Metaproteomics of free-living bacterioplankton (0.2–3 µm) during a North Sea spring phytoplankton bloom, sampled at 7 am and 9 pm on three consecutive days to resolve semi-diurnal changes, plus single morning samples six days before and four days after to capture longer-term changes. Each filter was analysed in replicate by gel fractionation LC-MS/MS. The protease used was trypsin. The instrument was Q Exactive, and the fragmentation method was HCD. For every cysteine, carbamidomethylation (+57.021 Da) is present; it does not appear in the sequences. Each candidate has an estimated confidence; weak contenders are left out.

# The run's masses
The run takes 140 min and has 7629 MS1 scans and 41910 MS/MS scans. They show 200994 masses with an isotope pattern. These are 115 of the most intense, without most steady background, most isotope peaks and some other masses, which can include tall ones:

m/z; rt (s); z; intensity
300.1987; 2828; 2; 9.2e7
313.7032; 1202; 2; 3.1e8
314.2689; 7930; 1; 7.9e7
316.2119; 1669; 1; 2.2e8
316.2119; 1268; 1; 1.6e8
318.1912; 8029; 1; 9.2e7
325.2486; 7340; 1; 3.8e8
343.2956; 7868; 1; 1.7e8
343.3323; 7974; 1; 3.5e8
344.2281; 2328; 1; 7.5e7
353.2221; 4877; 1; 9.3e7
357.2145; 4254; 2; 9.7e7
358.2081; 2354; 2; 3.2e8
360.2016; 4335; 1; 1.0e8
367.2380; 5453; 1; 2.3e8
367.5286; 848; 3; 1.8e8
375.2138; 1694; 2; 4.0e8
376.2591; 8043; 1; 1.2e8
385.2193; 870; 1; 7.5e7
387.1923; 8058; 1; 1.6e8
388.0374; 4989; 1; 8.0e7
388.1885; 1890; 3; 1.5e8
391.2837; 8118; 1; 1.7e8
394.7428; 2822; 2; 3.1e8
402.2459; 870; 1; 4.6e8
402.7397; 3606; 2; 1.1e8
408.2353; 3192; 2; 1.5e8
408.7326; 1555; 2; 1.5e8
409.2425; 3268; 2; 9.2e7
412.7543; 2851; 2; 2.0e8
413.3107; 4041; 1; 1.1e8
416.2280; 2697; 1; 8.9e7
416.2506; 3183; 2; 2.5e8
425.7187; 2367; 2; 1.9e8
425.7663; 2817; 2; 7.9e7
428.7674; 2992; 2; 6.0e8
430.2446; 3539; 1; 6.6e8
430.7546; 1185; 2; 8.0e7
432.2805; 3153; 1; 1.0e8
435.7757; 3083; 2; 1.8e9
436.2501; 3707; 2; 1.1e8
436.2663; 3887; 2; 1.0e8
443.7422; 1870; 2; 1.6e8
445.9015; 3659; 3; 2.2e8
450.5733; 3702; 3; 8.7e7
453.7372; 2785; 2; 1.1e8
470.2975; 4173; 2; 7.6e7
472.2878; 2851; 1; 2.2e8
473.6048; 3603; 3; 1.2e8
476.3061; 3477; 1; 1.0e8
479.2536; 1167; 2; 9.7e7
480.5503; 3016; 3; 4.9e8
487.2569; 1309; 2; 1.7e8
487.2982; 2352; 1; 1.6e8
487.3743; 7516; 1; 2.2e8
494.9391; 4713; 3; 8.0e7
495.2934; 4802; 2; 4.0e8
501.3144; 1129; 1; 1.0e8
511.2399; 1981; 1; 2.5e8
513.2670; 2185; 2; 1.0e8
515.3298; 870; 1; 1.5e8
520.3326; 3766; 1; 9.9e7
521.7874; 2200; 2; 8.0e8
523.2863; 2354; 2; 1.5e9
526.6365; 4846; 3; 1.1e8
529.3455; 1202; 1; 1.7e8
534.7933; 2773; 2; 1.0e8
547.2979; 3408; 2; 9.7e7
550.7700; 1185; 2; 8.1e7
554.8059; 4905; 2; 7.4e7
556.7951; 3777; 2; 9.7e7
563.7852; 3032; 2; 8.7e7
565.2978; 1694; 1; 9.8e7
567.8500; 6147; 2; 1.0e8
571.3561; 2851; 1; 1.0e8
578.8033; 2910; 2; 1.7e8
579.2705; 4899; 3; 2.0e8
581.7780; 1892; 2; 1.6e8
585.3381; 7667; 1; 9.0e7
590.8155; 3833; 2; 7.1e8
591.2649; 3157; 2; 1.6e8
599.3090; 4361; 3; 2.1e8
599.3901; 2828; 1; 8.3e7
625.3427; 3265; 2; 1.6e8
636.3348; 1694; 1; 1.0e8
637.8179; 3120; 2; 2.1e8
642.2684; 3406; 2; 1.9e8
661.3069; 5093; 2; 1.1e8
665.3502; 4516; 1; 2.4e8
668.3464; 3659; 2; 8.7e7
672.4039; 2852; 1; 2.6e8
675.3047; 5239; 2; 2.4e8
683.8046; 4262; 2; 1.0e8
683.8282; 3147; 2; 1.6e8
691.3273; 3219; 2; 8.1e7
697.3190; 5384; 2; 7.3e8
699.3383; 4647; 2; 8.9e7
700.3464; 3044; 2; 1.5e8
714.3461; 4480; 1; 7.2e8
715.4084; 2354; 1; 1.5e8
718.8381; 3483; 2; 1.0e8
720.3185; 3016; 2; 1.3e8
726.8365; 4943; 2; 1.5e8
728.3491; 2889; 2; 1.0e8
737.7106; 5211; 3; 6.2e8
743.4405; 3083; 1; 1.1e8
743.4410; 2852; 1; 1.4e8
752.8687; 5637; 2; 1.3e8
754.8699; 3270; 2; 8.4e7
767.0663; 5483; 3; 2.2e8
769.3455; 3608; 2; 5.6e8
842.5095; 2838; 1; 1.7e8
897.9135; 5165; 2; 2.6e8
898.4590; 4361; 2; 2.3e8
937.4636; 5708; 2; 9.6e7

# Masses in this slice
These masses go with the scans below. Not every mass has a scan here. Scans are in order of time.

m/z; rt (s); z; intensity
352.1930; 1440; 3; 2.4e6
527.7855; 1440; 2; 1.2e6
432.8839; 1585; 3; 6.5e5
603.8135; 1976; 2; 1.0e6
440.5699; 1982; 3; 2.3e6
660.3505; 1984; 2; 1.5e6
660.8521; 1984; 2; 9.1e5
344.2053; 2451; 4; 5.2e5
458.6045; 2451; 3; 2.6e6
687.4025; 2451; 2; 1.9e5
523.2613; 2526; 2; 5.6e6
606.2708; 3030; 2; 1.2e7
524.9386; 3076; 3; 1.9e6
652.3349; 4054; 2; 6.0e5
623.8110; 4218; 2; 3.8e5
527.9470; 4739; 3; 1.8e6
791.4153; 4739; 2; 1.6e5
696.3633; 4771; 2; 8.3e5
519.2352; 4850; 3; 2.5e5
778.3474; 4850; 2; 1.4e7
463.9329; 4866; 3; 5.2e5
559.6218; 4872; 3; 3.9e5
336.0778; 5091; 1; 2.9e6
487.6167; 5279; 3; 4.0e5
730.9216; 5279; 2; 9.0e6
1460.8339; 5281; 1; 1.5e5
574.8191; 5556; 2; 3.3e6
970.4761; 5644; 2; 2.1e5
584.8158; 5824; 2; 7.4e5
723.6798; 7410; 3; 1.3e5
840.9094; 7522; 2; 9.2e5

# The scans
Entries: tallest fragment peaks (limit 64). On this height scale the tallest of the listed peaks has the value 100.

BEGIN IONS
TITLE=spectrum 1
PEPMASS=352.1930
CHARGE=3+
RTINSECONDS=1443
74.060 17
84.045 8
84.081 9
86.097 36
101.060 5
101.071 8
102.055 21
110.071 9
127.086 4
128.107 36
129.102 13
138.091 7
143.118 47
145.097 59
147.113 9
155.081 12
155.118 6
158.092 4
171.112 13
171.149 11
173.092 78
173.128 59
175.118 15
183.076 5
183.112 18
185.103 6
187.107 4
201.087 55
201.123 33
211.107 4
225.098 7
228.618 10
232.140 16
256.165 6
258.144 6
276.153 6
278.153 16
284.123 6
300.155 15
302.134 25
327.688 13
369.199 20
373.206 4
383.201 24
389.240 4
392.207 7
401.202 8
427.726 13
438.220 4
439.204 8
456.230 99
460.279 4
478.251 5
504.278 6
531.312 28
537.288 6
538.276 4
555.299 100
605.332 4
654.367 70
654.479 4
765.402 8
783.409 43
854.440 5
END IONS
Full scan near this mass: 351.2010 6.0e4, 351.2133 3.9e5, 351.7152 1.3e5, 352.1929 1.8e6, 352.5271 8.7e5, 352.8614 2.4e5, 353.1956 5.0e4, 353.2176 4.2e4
Matched peaks: 175.12 is y1, 232.14 is y2, 369.20 is y3, 185.10 is y3++, 456.23 is y4, 228.62 is y4++, 555.30 is y5, 278.15 is y5++, 654.37 is y6, 327.69 is y6++, 783.41 is y7, 392.21 is y7++, 854.44 is y8, 427.73 is y8++, 478.25 is y9++, 201.12 is b2, 401.20 is b4, 158.09 is y1-NH3, 438.22 is y4-H2O, 439.20 is y4-NH3, 537.29 is y5-H2O, 538.28 is y5-NH3, 765.40 is y7-H2O, 383.20 is y7-H2O++, 183.11 is b2-H2O, 173.13 is a2, 373.21 is a4, 145.10 is int TA-CO, 155.08 is int TA-H2O, 173.09 is int TA, 183.08 is int AE-H2O, 187.11 is int VS, 201.09 is int AE, 225.10 is int SH, 284.12 is int TAE-H2O, 300.16 is int AEV, 302.13 is int TAE, 74.06 is immonium T, 84.05 is immonium E-H2O, 102.06 is immonium E, 110.07 is immonium H
Best hit: VTAEVVSHGR
Probability correct: 99%

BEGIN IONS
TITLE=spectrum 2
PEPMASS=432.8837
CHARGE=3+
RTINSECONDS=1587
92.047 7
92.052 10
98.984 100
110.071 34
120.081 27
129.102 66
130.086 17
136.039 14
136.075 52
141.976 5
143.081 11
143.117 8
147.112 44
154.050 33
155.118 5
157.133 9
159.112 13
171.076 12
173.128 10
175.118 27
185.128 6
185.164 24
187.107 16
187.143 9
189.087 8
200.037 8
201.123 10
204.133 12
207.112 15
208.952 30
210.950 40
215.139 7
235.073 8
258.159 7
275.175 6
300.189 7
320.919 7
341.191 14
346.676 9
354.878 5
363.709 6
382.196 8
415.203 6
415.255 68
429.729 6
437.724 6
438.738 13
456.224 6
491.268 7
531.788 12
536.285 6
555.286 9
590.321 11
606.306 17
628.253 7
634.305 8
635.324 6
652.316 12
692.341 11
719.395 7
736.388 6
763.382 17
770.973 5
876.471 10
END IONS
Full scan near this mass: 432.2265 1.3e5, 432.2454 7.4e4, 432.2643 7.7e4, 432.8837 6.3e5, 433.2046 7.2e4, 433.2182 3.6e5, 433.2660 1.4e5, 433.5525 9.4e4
Matched peaks: 147.11 is y1, 204.13 is y2, 341.19 is y3, 456.22 is y4, 555.29 is y5, 692.34 is y6, 346.68 is y6++, 763.38 is y7, 382.20 is y7++, 876.47 is y8, 438.74 is y8++, 531.79 is y10++, 235.07 is b2, 129.10 is y1-H2O, 130.09 is y1-NH3, 187.11 is y2-NH3, 429.73 is y8-H2O++, 171.08 is b2-CH4SO, 300.19 is int SVI, 110.07 is immonium H
Best hit: SM[+15.9949]SVIAHVDHGK
Probability correct: 99%

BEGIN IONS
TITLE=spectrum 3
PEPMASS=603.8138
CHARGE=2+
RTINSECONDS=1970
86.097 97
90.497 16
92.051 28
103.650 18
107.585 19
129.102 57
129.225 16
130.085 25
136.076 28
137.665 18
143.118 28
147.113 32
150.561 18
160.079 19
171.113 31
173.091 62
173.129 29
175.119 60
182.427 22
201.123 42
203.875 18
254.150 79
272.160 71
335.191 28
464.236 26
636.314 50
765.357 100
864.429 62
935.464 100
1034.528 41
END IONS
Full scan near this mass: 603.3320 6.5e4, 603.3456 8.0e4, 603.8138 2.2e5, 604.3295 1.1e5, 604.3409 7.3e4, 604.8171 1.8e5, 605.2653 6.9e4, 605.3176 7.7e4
Matched peaks: 147.11 is y1, 335.19 is y3, 464.24 is y4, 636.31 is y6, 765.36 is y7, 864.43 is y8, 935.46 is y9, 1034.53 is y10, 173.09 is b2, 272.16 is b3, 129.10 is y1-H2O, 130.09 is y1-NH3, 254.15 is b3-H2O, 143.12 is int VA-CO, 171.11 is int VA, 173.13 is int TV-CO, 201.12 is int TV
Best hit: ATVAVETAETSK
Probability correct: 99%

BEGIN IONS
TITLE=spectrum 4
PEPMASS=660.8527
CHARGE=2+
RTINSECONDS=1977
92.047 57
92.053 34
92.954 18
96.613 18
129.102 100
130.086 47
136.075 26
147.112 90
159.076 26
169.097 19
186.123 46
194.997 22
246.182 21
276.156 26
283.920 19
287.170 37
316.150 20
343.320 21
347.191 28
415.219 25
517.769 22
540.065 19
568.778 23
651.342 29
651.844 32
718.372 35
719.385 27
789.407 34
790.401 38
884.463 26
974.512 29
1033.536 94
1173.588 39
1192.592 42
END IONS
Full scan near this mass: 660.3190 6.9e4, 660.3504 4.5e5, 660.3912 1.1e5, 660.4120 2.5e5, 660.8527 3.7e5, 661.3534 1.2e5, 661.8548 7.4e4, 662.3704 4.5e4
Matched peaks: 147.11 is y1, 276.16 is y2, 347.19 is y3, 718.37 is y7, 789.41 is y8, 1033.54 is y10, 186.12 is b2, 287.17 is b3, 1173.59 is b12, 129.10 is y1-H2O, 130.09 is y1-NH3, 169.10 is b2-NH3, 884.46 is b9-H2O, 651.34 is precursor-H2O++, 159.08 is int GT, 651.84 is precursor-H2O++ 13C
Best hit: KGTPFAAQTAAEK via the M+1 peak
Probability correct: 95%

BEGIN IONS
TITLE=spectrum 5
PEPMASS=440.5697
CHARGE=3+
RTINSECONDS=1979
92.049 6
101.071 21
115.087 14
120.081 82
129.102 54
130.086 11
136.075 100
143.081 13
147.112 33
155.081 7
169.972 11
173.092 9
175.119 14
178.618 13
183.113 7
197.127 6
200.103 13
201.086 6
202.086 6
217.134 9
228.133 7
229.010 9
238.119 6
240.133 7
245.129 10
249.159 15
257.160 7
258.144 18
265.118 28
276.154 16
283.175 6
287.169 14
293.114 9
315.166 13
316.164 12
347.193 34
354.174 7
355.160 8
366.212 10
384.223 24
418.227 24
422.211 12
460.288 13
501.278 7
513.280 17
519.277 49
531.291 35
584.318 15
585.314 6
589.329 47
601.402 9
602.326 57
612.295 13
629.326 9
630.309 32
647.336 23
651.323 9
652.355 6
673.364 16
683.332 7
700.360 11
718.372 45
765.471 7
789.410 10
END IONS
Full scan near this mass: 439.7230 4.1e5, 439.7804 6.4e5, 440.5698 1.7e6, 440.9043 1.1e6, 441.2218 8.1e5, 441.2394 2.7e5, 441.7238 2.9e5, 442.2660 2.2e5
Matched peaks: 147.11 is y1, 276.15 is y2, 347.19 is y3, 418.23 is y4, 519.28 is y5, 647.34 is y6, 718.37 is y7, 789.41 is y8, 287.17 is b3, 384.22 is b4, 531.29 is b5, 602.33 is b6, 673.36 is b7, 129.10 is y1-H2O, 130.09 is y1-NH3, 258.14 is y2-H2O, 629.33 is y6-H2O, 630.31 is y6-NH3, 315.17 is y6-H2O++, 700.36 is y7-H2O, 366.21 is b4-H2O, 513.28 is b5-H2O, 584.32 is b6-H2O, 115.09 is int AA-CO, 143.08 is int AA, 155.08 is int TA-H2O, 173.09 is int TA, 200.10 is int AQ, 201.09 is int AE, 217.13 is int PF-CO, 245.13 is int PF, 316.16 is int PFA, 101.07 is immonium Q, 120.08 is immonium F
Best hit: KGTPFAAQTAAEK
Probability correct: 99%

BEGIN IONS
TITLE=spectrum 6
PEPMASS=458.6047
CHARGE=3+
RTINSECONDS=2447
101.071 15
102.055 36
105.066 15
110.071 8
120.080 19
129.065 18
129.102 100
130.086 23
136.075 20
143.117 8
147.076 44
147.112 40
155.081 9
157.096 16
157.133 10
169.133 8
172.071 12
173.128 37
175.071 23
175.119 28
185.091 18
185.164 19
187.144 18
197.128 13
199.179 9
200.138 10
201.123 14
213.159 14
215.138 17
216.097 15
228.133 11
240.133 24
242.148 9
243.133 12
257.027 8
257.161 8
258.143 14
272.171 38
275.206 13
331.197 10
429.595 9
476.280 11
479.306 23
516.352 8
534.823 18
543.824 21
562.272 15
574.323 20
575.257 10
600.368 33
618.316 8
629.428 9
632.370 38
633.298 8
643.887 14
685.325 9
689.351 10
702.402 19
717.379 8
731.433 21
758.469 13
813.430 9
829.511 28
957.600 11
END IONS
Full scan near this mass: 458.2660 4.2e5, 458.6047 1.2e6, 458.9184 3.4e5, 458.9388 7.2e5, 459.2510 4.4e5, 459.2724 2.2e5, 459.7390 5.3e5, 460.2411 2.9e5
Matched peaks: 147.11 is y1, 275.21 is y2, 516.35 is y4, 629.43 is y5, 758.47 is y6, 829.51 is y7, 957.60 is y8, 479.31 is y8++, 543.82 is y9++, 600.37 is y10++, 643.89 is y11++, 175.07 is b2, 129.10 is y1-H2O, 130.09 is y1-NH3, 534.82 is y9-H2O++, 147.08 is a2, 101.07 is immonium Q, 102.06 is immonium E
Best hit: SSIEKAELQIKK
Probability correct: 99%

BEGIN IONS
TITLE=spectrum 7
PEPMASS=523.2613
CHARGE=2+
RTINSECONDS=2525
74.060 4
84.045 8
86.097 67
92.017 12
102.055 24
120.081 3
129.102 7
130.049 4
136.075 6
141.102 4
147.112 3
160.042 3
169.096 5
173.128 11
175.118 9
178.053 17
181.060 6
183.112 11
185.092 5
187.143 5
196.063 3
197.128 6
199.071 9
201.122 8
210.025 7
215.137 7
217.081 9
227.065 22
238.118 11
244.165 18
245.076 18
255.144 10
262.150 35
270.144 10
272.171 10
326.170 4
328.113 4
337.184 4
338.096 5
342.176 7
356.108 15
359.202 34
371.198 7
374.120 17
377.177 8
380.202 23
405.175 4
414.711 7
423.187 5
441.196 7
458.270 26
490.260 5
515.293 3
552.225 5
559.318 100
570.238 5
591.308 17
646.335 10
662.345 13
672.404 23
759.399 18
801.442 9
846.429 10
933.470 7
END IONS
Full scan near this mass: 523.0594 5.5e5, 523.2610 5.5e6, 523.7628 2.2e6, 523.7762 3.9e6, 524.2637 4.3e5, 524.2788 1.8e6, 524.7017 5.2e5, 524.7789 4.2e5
Matched peaks: 175.12 is y1, 272.17 is y2, 359.20 is y3, 458.27 is y4, 559.32 is y5, 672.40 is y6, 801.44 is y7, 245.08 is b2, 374.12 is b3, 255.14 is y2-NH3, 342.18 is y3-NH3, 227.07 is b2-H2O, 356.11 is b3-H2O, 570.24 is b5-H2O, 102.06 is a1, 217.08 is a2, 173.13 is int TV-CO, 183.11 is int TV-H2O, 185.09 is int SP, 187.14 is int IT-CO, 197.13 is int IT-H2O, 201.12 is int TV, 215.14 is int IT, 74.06 is immonium T, 84.05 is immonium E-H2O, 86.10 is immonium L/I
Best hit: EDEITVSPR
Probability correct: 99%

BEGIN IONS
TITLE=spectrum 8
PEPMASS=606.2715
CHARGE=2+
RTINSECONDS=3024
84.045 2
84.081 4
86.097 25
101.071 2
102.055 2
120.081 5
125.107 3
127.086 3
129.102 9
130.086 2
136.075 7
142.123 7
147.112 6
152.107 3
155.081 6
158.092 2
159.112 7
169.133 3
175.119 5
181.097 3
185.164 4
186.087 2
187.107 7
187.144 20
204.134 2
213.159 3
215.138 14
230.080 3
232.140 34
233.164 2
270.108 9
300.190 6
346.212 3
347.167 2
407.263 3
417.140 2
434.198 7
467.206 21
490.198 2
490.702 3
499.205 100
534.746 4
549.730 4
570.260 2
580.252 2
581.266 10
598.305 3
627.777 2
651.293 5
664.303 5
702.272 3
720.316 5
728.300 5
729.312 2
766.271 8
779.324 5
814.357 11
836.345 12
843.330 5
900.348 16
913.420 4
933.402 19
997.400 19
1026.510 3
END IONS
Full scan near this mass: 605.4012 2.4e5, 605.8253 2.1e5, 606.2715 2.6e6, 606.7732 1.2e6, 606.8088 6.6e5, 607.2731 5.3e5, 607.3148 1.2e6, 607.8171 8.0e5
Matched peaks: none
Best hit: none found

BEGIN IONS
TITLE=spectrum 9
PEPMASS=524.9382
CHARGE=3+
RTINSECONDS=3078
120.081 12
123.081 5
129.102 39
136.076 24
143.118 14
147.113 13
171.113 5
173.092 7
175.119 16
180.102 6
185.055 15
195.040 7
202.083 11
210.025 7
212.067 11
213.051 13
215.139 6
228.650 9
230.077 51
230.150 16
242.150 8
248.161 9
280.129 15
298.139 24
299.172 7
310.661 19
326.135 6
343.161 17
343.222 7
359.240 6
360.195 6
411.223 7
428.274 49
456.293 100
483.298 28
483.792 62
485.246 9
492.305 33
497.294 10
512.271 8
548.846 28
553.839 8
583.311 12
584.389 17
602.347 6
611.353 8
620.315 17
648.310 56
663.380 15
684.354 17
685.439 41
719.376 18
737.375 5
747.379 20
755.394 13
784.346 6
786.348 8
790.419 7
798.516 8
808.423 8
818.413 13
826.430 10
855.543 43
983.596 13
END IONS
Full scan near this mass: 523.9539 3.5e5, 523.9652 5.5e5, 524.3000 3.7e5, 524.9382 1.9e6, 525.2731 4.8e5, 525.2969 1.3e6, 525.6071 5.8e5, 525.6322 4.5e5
Matched peaks: 147.11 is y1, 248.16 is y2, 411.22 is y3, 512.27 is y4, 583.31 is y5, 684.35 is y6, 755.39 is y7, 826.43 is y8, 485.25 is b5, 648.31 is b6, 747.38 is b7, 818.41 is b8, 129.10 is y1-H2O, 230.15 is y2-H2O, 737.38 is y7-H2O, 808.42 is y8-H2O, 620.32 is a6, 790.42 is a8, 242.15 is int VAA, 136.08 is immonium Y
Best hit: AARDAYVAATATYTK
Probability correct: 99%

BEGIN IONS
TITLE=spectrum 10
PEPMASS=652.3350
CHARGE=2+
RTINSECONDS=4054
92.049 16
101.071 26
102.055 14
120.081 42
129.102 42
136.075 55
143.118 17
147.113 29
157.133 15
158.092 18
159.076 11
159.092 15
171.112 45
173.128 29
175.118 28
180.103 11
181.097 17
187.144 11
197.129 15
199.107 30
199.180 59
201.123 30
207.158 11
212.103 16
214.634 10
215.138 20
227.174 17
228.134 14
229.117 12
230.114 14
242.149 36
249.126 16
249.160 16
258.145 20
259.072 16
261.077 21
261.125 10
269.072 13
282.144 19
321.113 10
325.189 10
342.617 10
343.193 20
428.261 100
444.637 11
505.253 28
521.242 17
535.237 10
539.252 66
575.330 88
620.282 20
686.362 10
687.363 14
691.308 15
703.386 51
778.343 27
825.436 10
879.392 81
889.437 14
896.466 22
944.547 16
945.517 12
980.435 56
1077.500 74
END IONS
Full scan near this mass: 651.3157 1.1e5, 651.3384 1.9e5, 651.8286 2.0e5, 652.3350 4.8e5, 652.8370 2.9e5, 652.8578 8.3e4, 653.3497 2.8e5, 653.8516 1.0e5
Matched peaks: 175.12 is y1, 505.25 is y4, 620.28 is y5, 691.31 is y6, 778.34 is y7, 879.39 is y8, 980.44 is y9, 1077.50 is y10, 539.25 is y10++, 227.17 is b2, 158.09 is y1-NH3, 199.18 is a2, 159.09 is immonium W
Best hit: LLPTTSADWSGR
Probability correct: 99%

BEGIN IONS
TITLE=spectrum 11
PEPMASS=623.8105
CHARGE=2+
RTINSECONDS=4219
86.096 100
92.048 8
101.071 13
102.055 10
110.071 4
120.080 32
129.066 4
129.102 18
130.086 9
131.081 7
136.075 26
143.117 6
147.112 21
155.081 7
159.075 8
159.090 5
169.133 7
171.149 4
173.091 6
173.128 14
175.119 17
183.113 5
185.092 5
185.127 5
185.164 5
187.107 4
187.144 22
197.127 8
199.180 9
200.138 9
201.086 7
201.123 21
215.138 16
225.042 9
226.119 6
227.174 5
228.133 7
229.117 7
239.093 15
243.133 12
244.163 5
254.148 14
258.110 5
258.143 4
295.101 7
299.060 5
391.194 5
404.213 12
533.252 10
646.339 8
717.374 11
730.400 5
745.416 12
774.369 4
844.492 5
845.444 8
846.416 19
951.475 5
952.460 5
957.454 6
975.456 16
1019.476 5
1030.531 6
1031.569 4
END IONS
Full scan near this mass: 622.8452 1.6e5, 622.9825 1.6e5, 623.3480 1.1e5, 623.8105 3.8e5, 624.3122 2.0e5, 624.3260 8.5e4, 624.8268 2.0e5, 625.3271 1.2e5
Matched peaks: 147.11 is y1, 404.21 is y4, 533.25 is y5, 646.34 is y6, 717.37 is y7, 846.42 is y8, 975.46 is y9, 159.08 is b2, 129.10 is y1-H2O, 130.09 is y1-NH3, 258.14 is y2-H2O, 957.45 is y9-H2O, 254.15 is b3-H2O, 131.08 is a2, 244.16 is a3, 86.10 is immonium L/I, 102.06 is immonium E
Best hit: GTIEEAIEAGEK
Probability correct: 99%

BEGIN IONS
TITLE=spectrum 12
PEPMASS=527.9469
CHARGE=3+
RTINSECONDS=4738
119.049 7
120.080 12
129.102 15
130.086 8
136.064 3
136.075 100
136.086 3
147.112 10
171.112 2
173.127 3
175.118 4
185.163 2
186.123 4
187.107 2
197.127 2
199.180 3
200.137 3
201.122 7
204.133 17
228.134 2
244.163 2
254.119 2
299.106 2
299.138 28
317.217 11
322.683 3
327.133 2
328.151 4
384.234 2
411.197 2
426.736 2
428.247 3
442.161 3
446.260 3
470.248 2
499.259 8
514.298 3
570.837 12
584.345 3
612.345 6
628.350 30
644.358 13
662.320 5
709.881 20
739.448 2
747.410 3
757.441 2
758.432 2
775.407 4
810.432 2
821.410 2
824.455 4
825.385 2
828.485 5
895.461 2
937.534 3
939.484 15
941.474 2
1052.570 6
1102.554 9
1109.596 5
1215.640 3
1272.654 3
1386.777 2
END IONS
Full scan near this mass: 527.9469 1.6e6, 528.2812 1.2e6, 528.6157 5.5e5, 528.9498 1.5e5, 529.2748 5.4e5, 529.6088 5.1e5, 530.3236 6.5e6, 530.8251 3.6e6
Matched peaks: 147.11 is y1, 204.13 is y2, 317.22 is y3, 446.26 is y4, 644.36 is y6, 322.68 is y6++, 757.44 is y7, 514.30 is y9++, 570.84 is y10++, 628.35 is y11++, 709.88 is y12++, 327.13 is b2, 442.16 is b3, 825.39 is b6, 129.10 is y1-H2O, 130.09 is y1-NH3, 186.12 is y2-H2O, 187.11 is y2-NH3, 428.25 is y4-H2O, 299.14 is a2, 171.11 is int LG, 200.14 is int LN-CO, 228.13 is int LN, 328.15 is int PTE, 384.23 is int LNR, 499.26 is int DLNR, 136.08 is immonium Y
Best hit: YYDLNRIPTELGK
Probability correct: 99%

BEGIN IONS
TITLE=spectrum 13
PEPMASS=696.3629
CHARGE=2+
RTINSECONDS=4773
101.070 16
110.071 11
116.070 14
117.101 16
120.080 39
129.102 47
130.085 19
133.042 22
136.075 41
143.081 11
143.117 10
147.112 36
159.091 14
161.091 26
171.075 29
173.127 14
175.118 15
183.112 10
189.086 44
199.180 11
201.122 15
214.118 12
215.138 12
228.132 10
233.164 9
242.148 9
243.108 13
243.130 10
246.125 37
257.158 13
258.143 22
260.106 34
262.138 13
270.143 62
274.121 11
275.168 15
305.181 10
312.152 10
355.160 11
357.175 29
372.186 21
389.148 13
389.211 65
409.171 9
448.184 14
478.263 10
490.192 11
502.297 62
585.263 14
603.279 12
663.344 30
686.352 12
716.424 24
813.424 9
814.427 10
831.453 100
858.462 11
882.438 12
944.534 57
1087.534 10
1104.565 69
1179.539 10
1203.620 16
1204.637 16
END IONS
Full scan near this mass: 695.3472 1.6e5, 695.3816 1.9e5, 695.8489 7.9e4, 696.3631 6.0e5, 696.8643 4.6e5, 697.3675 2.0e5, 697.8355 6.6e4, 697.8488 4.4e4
Matched peaks: 147.11 is y1, 275.17 is y2, 389.21 is y3, 502.30 is y4, 716.42 is y6, 831.45 is y7, 944.53 is y8, 1104.57 is y9, 1203.62 is y10, 189.09 is b2, 448.18 is b4, 129.10 is y1-H2O, 130.09 is y1-NH3, 257.16 is y2-H2O, 258.14 is y2-NH3, 372.19 is y3-NH3, 814.43 is y7-NH3, 1087.53 is y9-NH3, 171.08 is b2-H2O, 270.14 is b3-H2O, 161.09 is a2, 173.13 is int TV-CO, 183.11 is int TV-H2O, 201.12 is int TV, 215.14 is int TI, 228.13 is int LN, 243.11 is int NQ, 246.13 is int CI-CO, 260.11 is int VC, 274.12 is int CI, 389.15 is int CID, 490.19 is int CIDT, 101.07 is immonium Q, 133.04 is immonium C(cam)
Best hit: STVCIDTILNQK
Probability correct: 99%

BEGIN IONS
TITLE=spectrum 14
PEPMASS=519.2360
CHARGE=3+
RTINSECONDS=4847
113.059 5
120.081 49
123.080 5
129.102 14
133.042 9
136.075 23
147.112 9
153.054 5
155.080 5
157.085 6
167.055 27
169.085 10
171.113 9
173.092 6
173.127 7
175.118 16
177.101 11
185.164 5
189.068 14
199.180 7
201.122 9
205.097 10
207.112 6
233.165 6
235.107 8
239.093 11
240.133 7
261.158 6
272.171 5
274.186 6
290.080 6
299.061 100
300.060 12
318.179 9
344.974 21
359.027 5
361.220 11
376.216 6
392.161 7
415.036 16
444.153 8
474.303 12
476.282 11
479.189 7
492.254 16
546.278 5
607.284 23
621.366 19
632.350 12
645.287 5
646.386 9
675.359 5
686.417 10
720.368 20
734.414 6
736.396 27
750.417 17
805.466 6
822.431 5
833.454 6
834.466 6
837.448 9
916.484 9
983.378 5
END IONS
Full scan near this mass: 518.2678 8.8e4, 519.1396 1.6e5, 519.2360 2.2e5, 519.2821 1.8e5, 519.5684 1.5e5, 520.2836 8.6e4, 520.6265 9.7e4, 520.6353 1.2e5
Matched peaks: 175.12 is y1, 274.19 is y2, 361.22 is y3, 474.30 is y4, 621.37 is y5, 736.40 is y6, 837.45 is y7, 290.08 is b2, 916.48 is y8-H2O, 444.15 is b4-H2O, 133.04 is a1, 120.08 is immonium F
Best hit: CETACPTDFLSVR
Probability correct: 99%

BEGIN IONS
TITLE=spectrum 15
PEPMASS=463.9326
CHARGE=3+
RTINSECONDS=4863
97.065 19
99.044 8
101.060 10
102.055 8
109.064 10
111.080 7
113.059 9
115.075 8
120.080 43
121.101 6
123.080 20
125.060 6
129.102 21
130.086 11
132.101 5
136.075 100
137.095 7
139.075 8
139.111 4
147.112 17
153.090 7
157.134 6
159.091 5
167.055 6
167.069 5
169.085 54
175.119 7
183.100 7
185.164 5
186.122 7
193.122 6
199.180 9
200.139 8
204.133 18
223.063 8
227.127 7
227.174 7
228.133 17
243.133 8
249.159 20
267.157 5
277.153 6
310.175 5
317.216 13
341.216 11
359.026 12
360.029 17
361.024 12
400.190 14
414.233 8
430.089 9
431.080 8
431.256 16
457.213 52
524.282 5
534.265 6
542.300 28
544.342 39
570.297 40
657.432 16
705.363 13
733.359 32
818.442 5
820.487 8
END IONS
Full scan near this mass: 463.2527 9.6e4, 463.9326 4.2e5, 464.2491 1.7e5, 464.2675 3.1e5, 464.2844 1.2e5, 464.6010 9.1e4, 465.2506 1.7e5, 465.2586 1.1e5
Matched peaks: 147.11 is y1, 204.13 is y2, 317.22 is y3, 431.26 is y4, 544.34 is y5, 657.43 is y6, 820.49 is y7, 400.19 is b3, 457.21 is b4, 570.30 is b5, 733.36 is b6, 129.10 is y1-H2O, 130.09 is y1-NH3, 186.12 is y2-H2O, 414.23 is y4-NH3, 267.16 is b2-H2O, 542.30 is a5, 705.36 is a6, 199.18 is int IL-CO, 200.14 is int LN-CO, 227.17 is int IL, 228.13 is int LN, 249.16 is int IY-CO, 277.15 is int IY, 341.22 is int ILN, 136.08 is immonium Y
Best hit: RQDGIYILNIGK
Probability correct: 99%

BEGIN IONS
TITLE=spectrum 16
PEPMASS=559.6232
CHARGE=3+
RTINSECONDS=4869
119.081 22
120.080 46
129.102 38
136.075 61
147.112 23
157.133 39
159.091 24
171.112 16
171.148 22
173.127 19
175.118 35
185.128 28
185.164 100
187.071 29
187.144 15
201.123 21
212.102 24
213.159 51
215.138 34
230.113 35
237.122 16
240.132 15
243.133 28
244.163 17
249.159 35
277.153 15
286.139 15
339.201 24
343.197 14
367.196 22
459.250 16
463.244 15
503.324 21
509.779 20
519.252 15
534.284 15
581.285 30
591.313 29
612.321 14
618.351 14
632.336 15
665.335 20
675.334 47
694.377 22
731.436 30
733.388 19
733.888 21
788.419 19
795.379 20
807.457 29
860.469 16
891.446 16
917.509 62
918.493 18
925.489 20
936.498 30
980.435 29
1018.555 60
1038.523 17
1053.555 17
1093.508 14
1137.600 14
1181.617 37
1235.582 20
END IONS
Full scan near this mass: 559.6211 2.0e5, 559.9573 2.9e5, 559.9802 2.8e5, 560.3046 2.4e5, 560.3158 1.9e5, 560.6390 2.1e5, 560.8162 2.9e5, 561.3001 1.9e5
Matched peaks: 147.11 is y1, 534.28 is y5, 665.34 is y6, 980.44 is y9, 1093.51 is y10, 1235.58 is y12, 788.42 is y15++, 230.11 is b2, 343.20 is b3, 129.10 is y1-H2O, 459.25 is y4-H2O, 212.10 is b2-H2O
Best hit: TQLVAALAEDMGSDKK
Probability correct: 90%

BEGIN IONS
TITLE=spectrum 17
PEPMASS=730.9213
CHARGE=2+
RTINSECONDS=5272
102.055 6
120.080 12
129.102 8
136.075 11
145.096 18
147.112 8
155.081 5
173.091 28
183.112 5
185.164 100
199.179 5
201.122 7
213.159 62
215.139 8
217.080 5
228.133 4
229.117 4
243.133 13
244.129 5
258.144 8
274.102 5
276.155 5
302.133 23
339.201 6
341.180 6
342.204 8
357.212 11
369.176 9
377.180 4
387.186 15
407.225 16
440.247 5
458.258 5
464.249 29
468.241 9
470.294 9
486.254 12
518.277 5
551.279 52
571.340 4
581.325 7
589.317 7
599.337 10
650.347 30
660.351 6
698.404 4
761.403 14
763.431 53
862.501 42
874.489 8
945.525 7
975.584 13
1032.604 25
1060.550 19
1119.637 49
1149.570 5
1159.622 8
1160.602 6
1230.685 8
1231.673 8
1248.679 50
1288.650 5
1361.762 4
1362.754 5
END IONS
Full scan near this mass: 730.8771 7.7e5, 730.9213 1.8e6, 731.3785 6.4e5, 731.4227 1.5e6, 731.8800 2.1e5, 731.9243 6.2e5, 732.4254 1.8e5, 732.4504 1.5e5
Matched peaks: 147.11 is y1, 407.23 is y3, 464.25 is y4, 551.28 is y5, 650.35 is y6, 763.43 is y7, 862.50 is y8, 975.58 is y9, 1032.60 is y10, 1119.64 is y11, 1248.68 is y12, 1361.76 is y13, 213.16 is b2, 342.20 is b3, 486.25 is b5, 599.34 is b6, 698.40 is b7, 129.10 is y1-H2O, 468.24 is b5-H2O, 581.33 is b6-H2O, 185.16 is a2, 458.26 is a5, 571.34 is a6, 155.08 is int GP, 215.14 is int LE-CO, 217.08 is int ES, 243.13 is int LE, 244.13 is int VSG, 258.14 is int SGL, 274.10 is int ESG, 341.18 is int VSGP, 357.21 is int SGLV, 387.19 is int LESG, 102.06 is immonium E, 136.08 is immonium Y, 1362.75 is y13 13C
Best hit: VLESGLVLVSGPYK
Probability correct: 99%

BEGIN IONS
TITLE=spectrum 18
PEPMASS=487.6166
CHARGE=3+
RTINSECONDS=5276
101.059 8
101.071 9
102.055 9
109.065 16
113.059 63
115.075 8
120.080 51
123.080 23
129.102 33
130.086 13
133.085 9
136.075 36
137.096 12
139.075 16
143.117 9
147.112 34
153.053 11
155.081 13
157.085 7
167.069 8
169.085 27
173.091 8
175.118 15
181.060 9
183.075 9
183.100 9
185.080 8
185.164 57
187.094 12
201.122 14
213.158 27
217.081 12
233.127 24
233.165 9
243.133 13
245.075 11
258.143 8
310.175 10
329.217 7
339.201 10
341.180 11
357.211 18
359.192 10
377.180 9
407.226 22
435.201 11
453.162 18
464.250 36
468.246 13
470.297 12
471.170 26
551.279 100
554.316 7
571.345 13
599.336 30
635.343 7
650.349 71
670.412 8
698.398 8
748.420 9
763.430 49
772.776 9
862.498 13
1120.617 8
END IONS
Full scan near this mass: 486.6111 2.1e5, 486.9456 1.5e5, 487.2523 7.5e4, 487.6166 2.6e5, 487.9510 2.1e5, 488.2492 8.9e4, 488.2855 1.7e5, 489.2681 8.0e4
Same neutral mass as scan 17, in a different charge state and at about the same time. The peaks in common include that scan's b7, y1, y3, y4, y5, y6, y7 and y8.
Matched peaks: 147.11 is y1, 310.18 is y2, 407.23 is y3, 464.25 is y4, 551.28 is y5, 650.35 is y6, 763.43 is y7, 862.50 is y8, 213.16 is b2, 599.34 is b6, 698.40 is b7, 129.10 is y1-H2O, 130.09 is y1-NH3, 468.25 is b5-H2O, 185.16 is a2, 571.35 is a6, 670.41 is a7, 155.08 is int GP, 217.08 is int ES, 243.13 is int LE, 258.14 is int SGL, 341.18 is int VSGP, 357.21 is int SGLV, 102.06 is immonium E, 136.08 is immonium Y
Best hit: VLESGLVLVSGPYK
Probability correct: 99%

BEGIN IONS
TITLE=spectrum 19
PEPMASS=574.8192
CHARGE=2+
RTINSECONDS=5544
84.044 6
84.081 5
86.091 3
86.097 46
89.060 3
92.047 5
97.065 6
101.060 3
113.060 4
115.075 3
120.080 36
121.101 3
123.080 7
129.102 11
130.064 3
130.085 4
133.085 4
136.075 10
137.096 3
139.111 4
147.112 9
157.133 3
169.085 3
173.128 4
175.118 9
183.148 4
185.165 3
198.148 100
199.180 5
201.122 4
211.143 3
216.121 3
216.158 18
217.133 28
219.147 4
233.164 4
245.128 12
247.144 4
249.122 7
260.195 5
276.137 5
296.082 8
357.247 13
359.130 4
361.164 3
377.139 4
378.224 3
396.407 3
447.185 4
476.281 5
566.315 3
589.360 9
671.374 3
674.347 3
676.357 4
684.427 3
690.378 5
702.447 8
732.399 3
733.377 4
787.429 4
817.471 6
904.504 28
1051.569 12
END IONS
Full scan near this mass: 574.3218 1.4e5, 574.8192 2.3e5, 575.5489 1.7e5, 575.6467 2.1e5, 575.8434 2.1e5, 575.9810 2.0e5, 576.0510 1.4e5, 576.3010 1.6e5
Matched peaks: 175.12 is y1, 476.28 is y4, 589.36 is y5, 702.45 is y6, 817.47 is y7, 904.50 is y8, 1051.57 is y9, 245.13 is b2, 447.19 is b4, 684.43 is y6-H2O, 217.13 is a2, 86.10 is immonium L/I, 120.08 is immonium F
Best hit: PFSDIITSIR
Probability correct: 99%

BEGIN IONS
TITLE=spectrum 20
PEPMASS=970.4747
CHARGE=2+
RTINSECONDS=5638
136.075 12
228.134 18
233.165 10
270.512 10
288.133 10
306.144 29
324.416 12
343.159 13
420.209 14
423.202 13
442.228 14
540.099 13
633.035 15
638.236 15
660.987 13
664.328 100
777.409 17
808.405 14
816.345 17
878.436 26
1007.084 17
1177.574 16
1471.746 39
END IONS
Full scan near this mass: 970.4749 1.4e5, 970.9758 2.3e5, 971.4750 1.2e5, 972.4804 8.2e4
Matched peaks: 420.21 is y4, 664.33 is y6, 777.41 is y7, 1471.75 is y15, 306.14 is b3, 288.13 is b3-H2O, 136.08 is immonium Y
Best hit: FGTYPGGGESPIIPFGSEK
Probability correct: 90%

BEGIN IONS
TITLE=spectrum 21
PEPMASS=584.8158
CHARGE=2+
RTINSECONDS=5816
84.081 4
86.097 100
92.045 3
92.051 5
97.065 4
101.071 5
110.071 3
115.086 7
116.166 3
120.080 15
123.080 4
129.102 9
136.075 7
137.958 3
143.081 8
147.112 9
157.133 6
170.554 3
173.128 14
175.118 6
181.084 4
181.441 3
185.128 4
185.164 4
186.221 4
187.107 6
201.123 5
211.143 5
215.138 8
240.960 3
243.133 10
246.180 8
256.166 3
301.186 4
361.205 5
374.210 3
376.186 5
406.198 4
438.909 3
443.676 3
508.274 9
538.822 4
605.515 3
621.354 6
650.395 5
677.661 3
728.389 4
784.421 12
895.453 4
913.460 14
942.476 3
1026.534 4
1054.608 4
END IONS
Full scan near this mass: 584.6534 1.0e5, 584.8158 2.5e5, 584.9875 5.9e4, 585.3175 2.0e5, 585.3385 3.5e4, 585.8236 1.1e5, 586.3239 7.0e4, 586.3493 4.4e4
Matched peaks: 147.11 is y1, 246.18 is y2, 361.21 is y3, 508.27 is y4, 621.35 is y5, 784.42 is y6, 913.46 is y7, 143.08 is b2, 256.17 is b3, 129.10 is y1-H2O, 895.45 is y7-H2O, 115.09 is a2, 157.13 is int AI-CO, 185.13 is int AI, 215.14 is int IE-CO, 243.13 is int IE, 376.19 is int LFD, 406.20 is int IEY, 84.08 is immonium K-NH3, 86.10 is immonium L/I, 120.08 is immonium F, 136.08 is immonium Y
Best hit: AAIEYLFDVK
Probability correct: 99%

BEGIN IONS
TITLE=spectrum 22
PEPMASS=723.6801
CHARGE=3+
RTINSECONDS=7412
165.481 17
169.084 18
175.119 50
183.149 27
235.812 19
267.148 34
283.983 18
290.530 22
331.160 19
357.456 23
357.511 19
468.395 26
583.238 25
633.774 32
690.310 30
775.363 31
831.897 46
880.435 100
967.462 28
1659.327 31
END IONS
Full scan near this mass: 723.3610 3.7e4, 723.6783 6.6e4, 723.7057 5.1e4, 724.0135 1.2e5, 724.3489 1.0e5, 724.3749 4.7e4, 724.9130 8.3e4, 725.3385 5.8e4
Matched peaks: 175.12 is y1, 633.77 is y10++, 690.31 is y11++, 775.36 is y13++, 831.90 is y14++, 880.44 is y15++, 267.15 is a2
Best hit: FFDPLGLLDDADQERFDR
Probability correct: 90%

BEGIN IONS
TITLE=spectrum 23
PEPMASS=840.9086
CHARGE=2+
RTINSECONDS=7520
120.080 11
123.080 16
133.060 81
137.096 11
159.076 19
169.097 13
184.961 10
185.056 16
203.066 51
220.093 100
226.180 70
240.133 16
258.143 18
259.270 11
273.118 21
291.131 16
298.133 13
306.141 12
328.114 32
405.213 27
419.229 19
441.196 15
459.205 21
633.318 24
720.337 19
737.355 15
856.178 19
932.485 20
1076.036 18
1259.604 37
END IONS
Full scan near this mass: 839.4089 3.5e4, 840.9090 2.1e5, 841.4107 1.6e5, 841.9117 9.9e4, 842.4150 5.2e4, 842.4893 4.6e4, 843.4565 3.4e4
Matched peaks: 133.06 is y1, 220.09 is y2, 291.13 is y3, 258.14 is b3, 405.21 is b4, 633.32 is b6, 932.49 is b8, 203.07 is y2-NH3, 273.12 is y3-H2O, 169.10 is b2-H2O, 240.13 is b3-H2O, 1259.60 is b11-H2O, 159.08 is int SA, 306.14 is int SAF, 419.23 is int SAFI, 459.21 is int IDET, 120.08 is immonium F
Best hit: VSAFIDWIDETIASN
Probability correct: 99%

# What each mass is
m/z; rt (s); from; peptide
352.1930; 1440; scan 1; VTAEVVSHGR
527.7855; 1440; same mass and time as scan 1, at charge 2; VTAEVVSHGR
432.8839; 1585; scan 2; SM[+15.9949]SVIAHVDHGK
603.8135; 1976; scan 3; ATVAVETAETSK
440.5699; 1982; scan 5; KGTPFAAQTAAEK
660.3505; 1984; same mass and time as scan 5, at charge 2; KGTPFAAQTAAEK
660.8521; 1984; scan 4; KGTPFAAQTAAEK via the M+1 peak
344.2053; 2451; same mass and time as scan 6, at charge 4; SSIEKAELQIKK
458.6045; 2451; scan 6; SSIEKAELQIKK
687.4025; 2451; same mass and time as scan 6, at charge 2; SSIEKAELQIKK
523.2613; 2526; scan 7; EDEITVSPR
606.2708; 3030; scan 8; unlabelled
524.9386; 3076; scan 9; AARDAYVAATATYTK
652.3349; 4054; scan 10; LLPTTSADWSGR
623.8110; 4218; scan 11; GTIEEAIEAGEK
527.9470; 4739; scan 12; YYDLNRIPTELGK
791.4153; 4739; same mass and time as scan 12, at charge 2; YYDLNRIPTELGK
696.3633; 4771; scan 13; STVCIDTILNQK
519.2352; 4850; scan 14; CETACPTDFLSVR
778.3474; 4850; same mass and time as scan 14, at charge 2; CETACPTDFLSVR
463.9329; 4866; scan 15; RQDGIYILNIGK
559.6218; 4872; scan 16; TQLVAALAEDMGSDKK
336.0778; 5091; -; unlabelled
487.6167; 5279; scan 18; VLESGLVLVSGPYK
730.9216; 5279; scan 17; VLESGLVLVSGPYK
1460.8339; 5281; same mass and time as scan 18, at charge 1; VLESGLVLVSGPYK
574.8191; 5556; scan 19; PFSDIITSIR
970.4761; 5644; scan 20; FGTYPGGGESPIIPFGSEK
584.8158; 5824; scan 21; AAIEYLFDVK
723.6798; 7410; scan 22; FFDPLGLLDDADQERFDR
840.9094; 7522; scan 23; VSAFIDWIDETIASN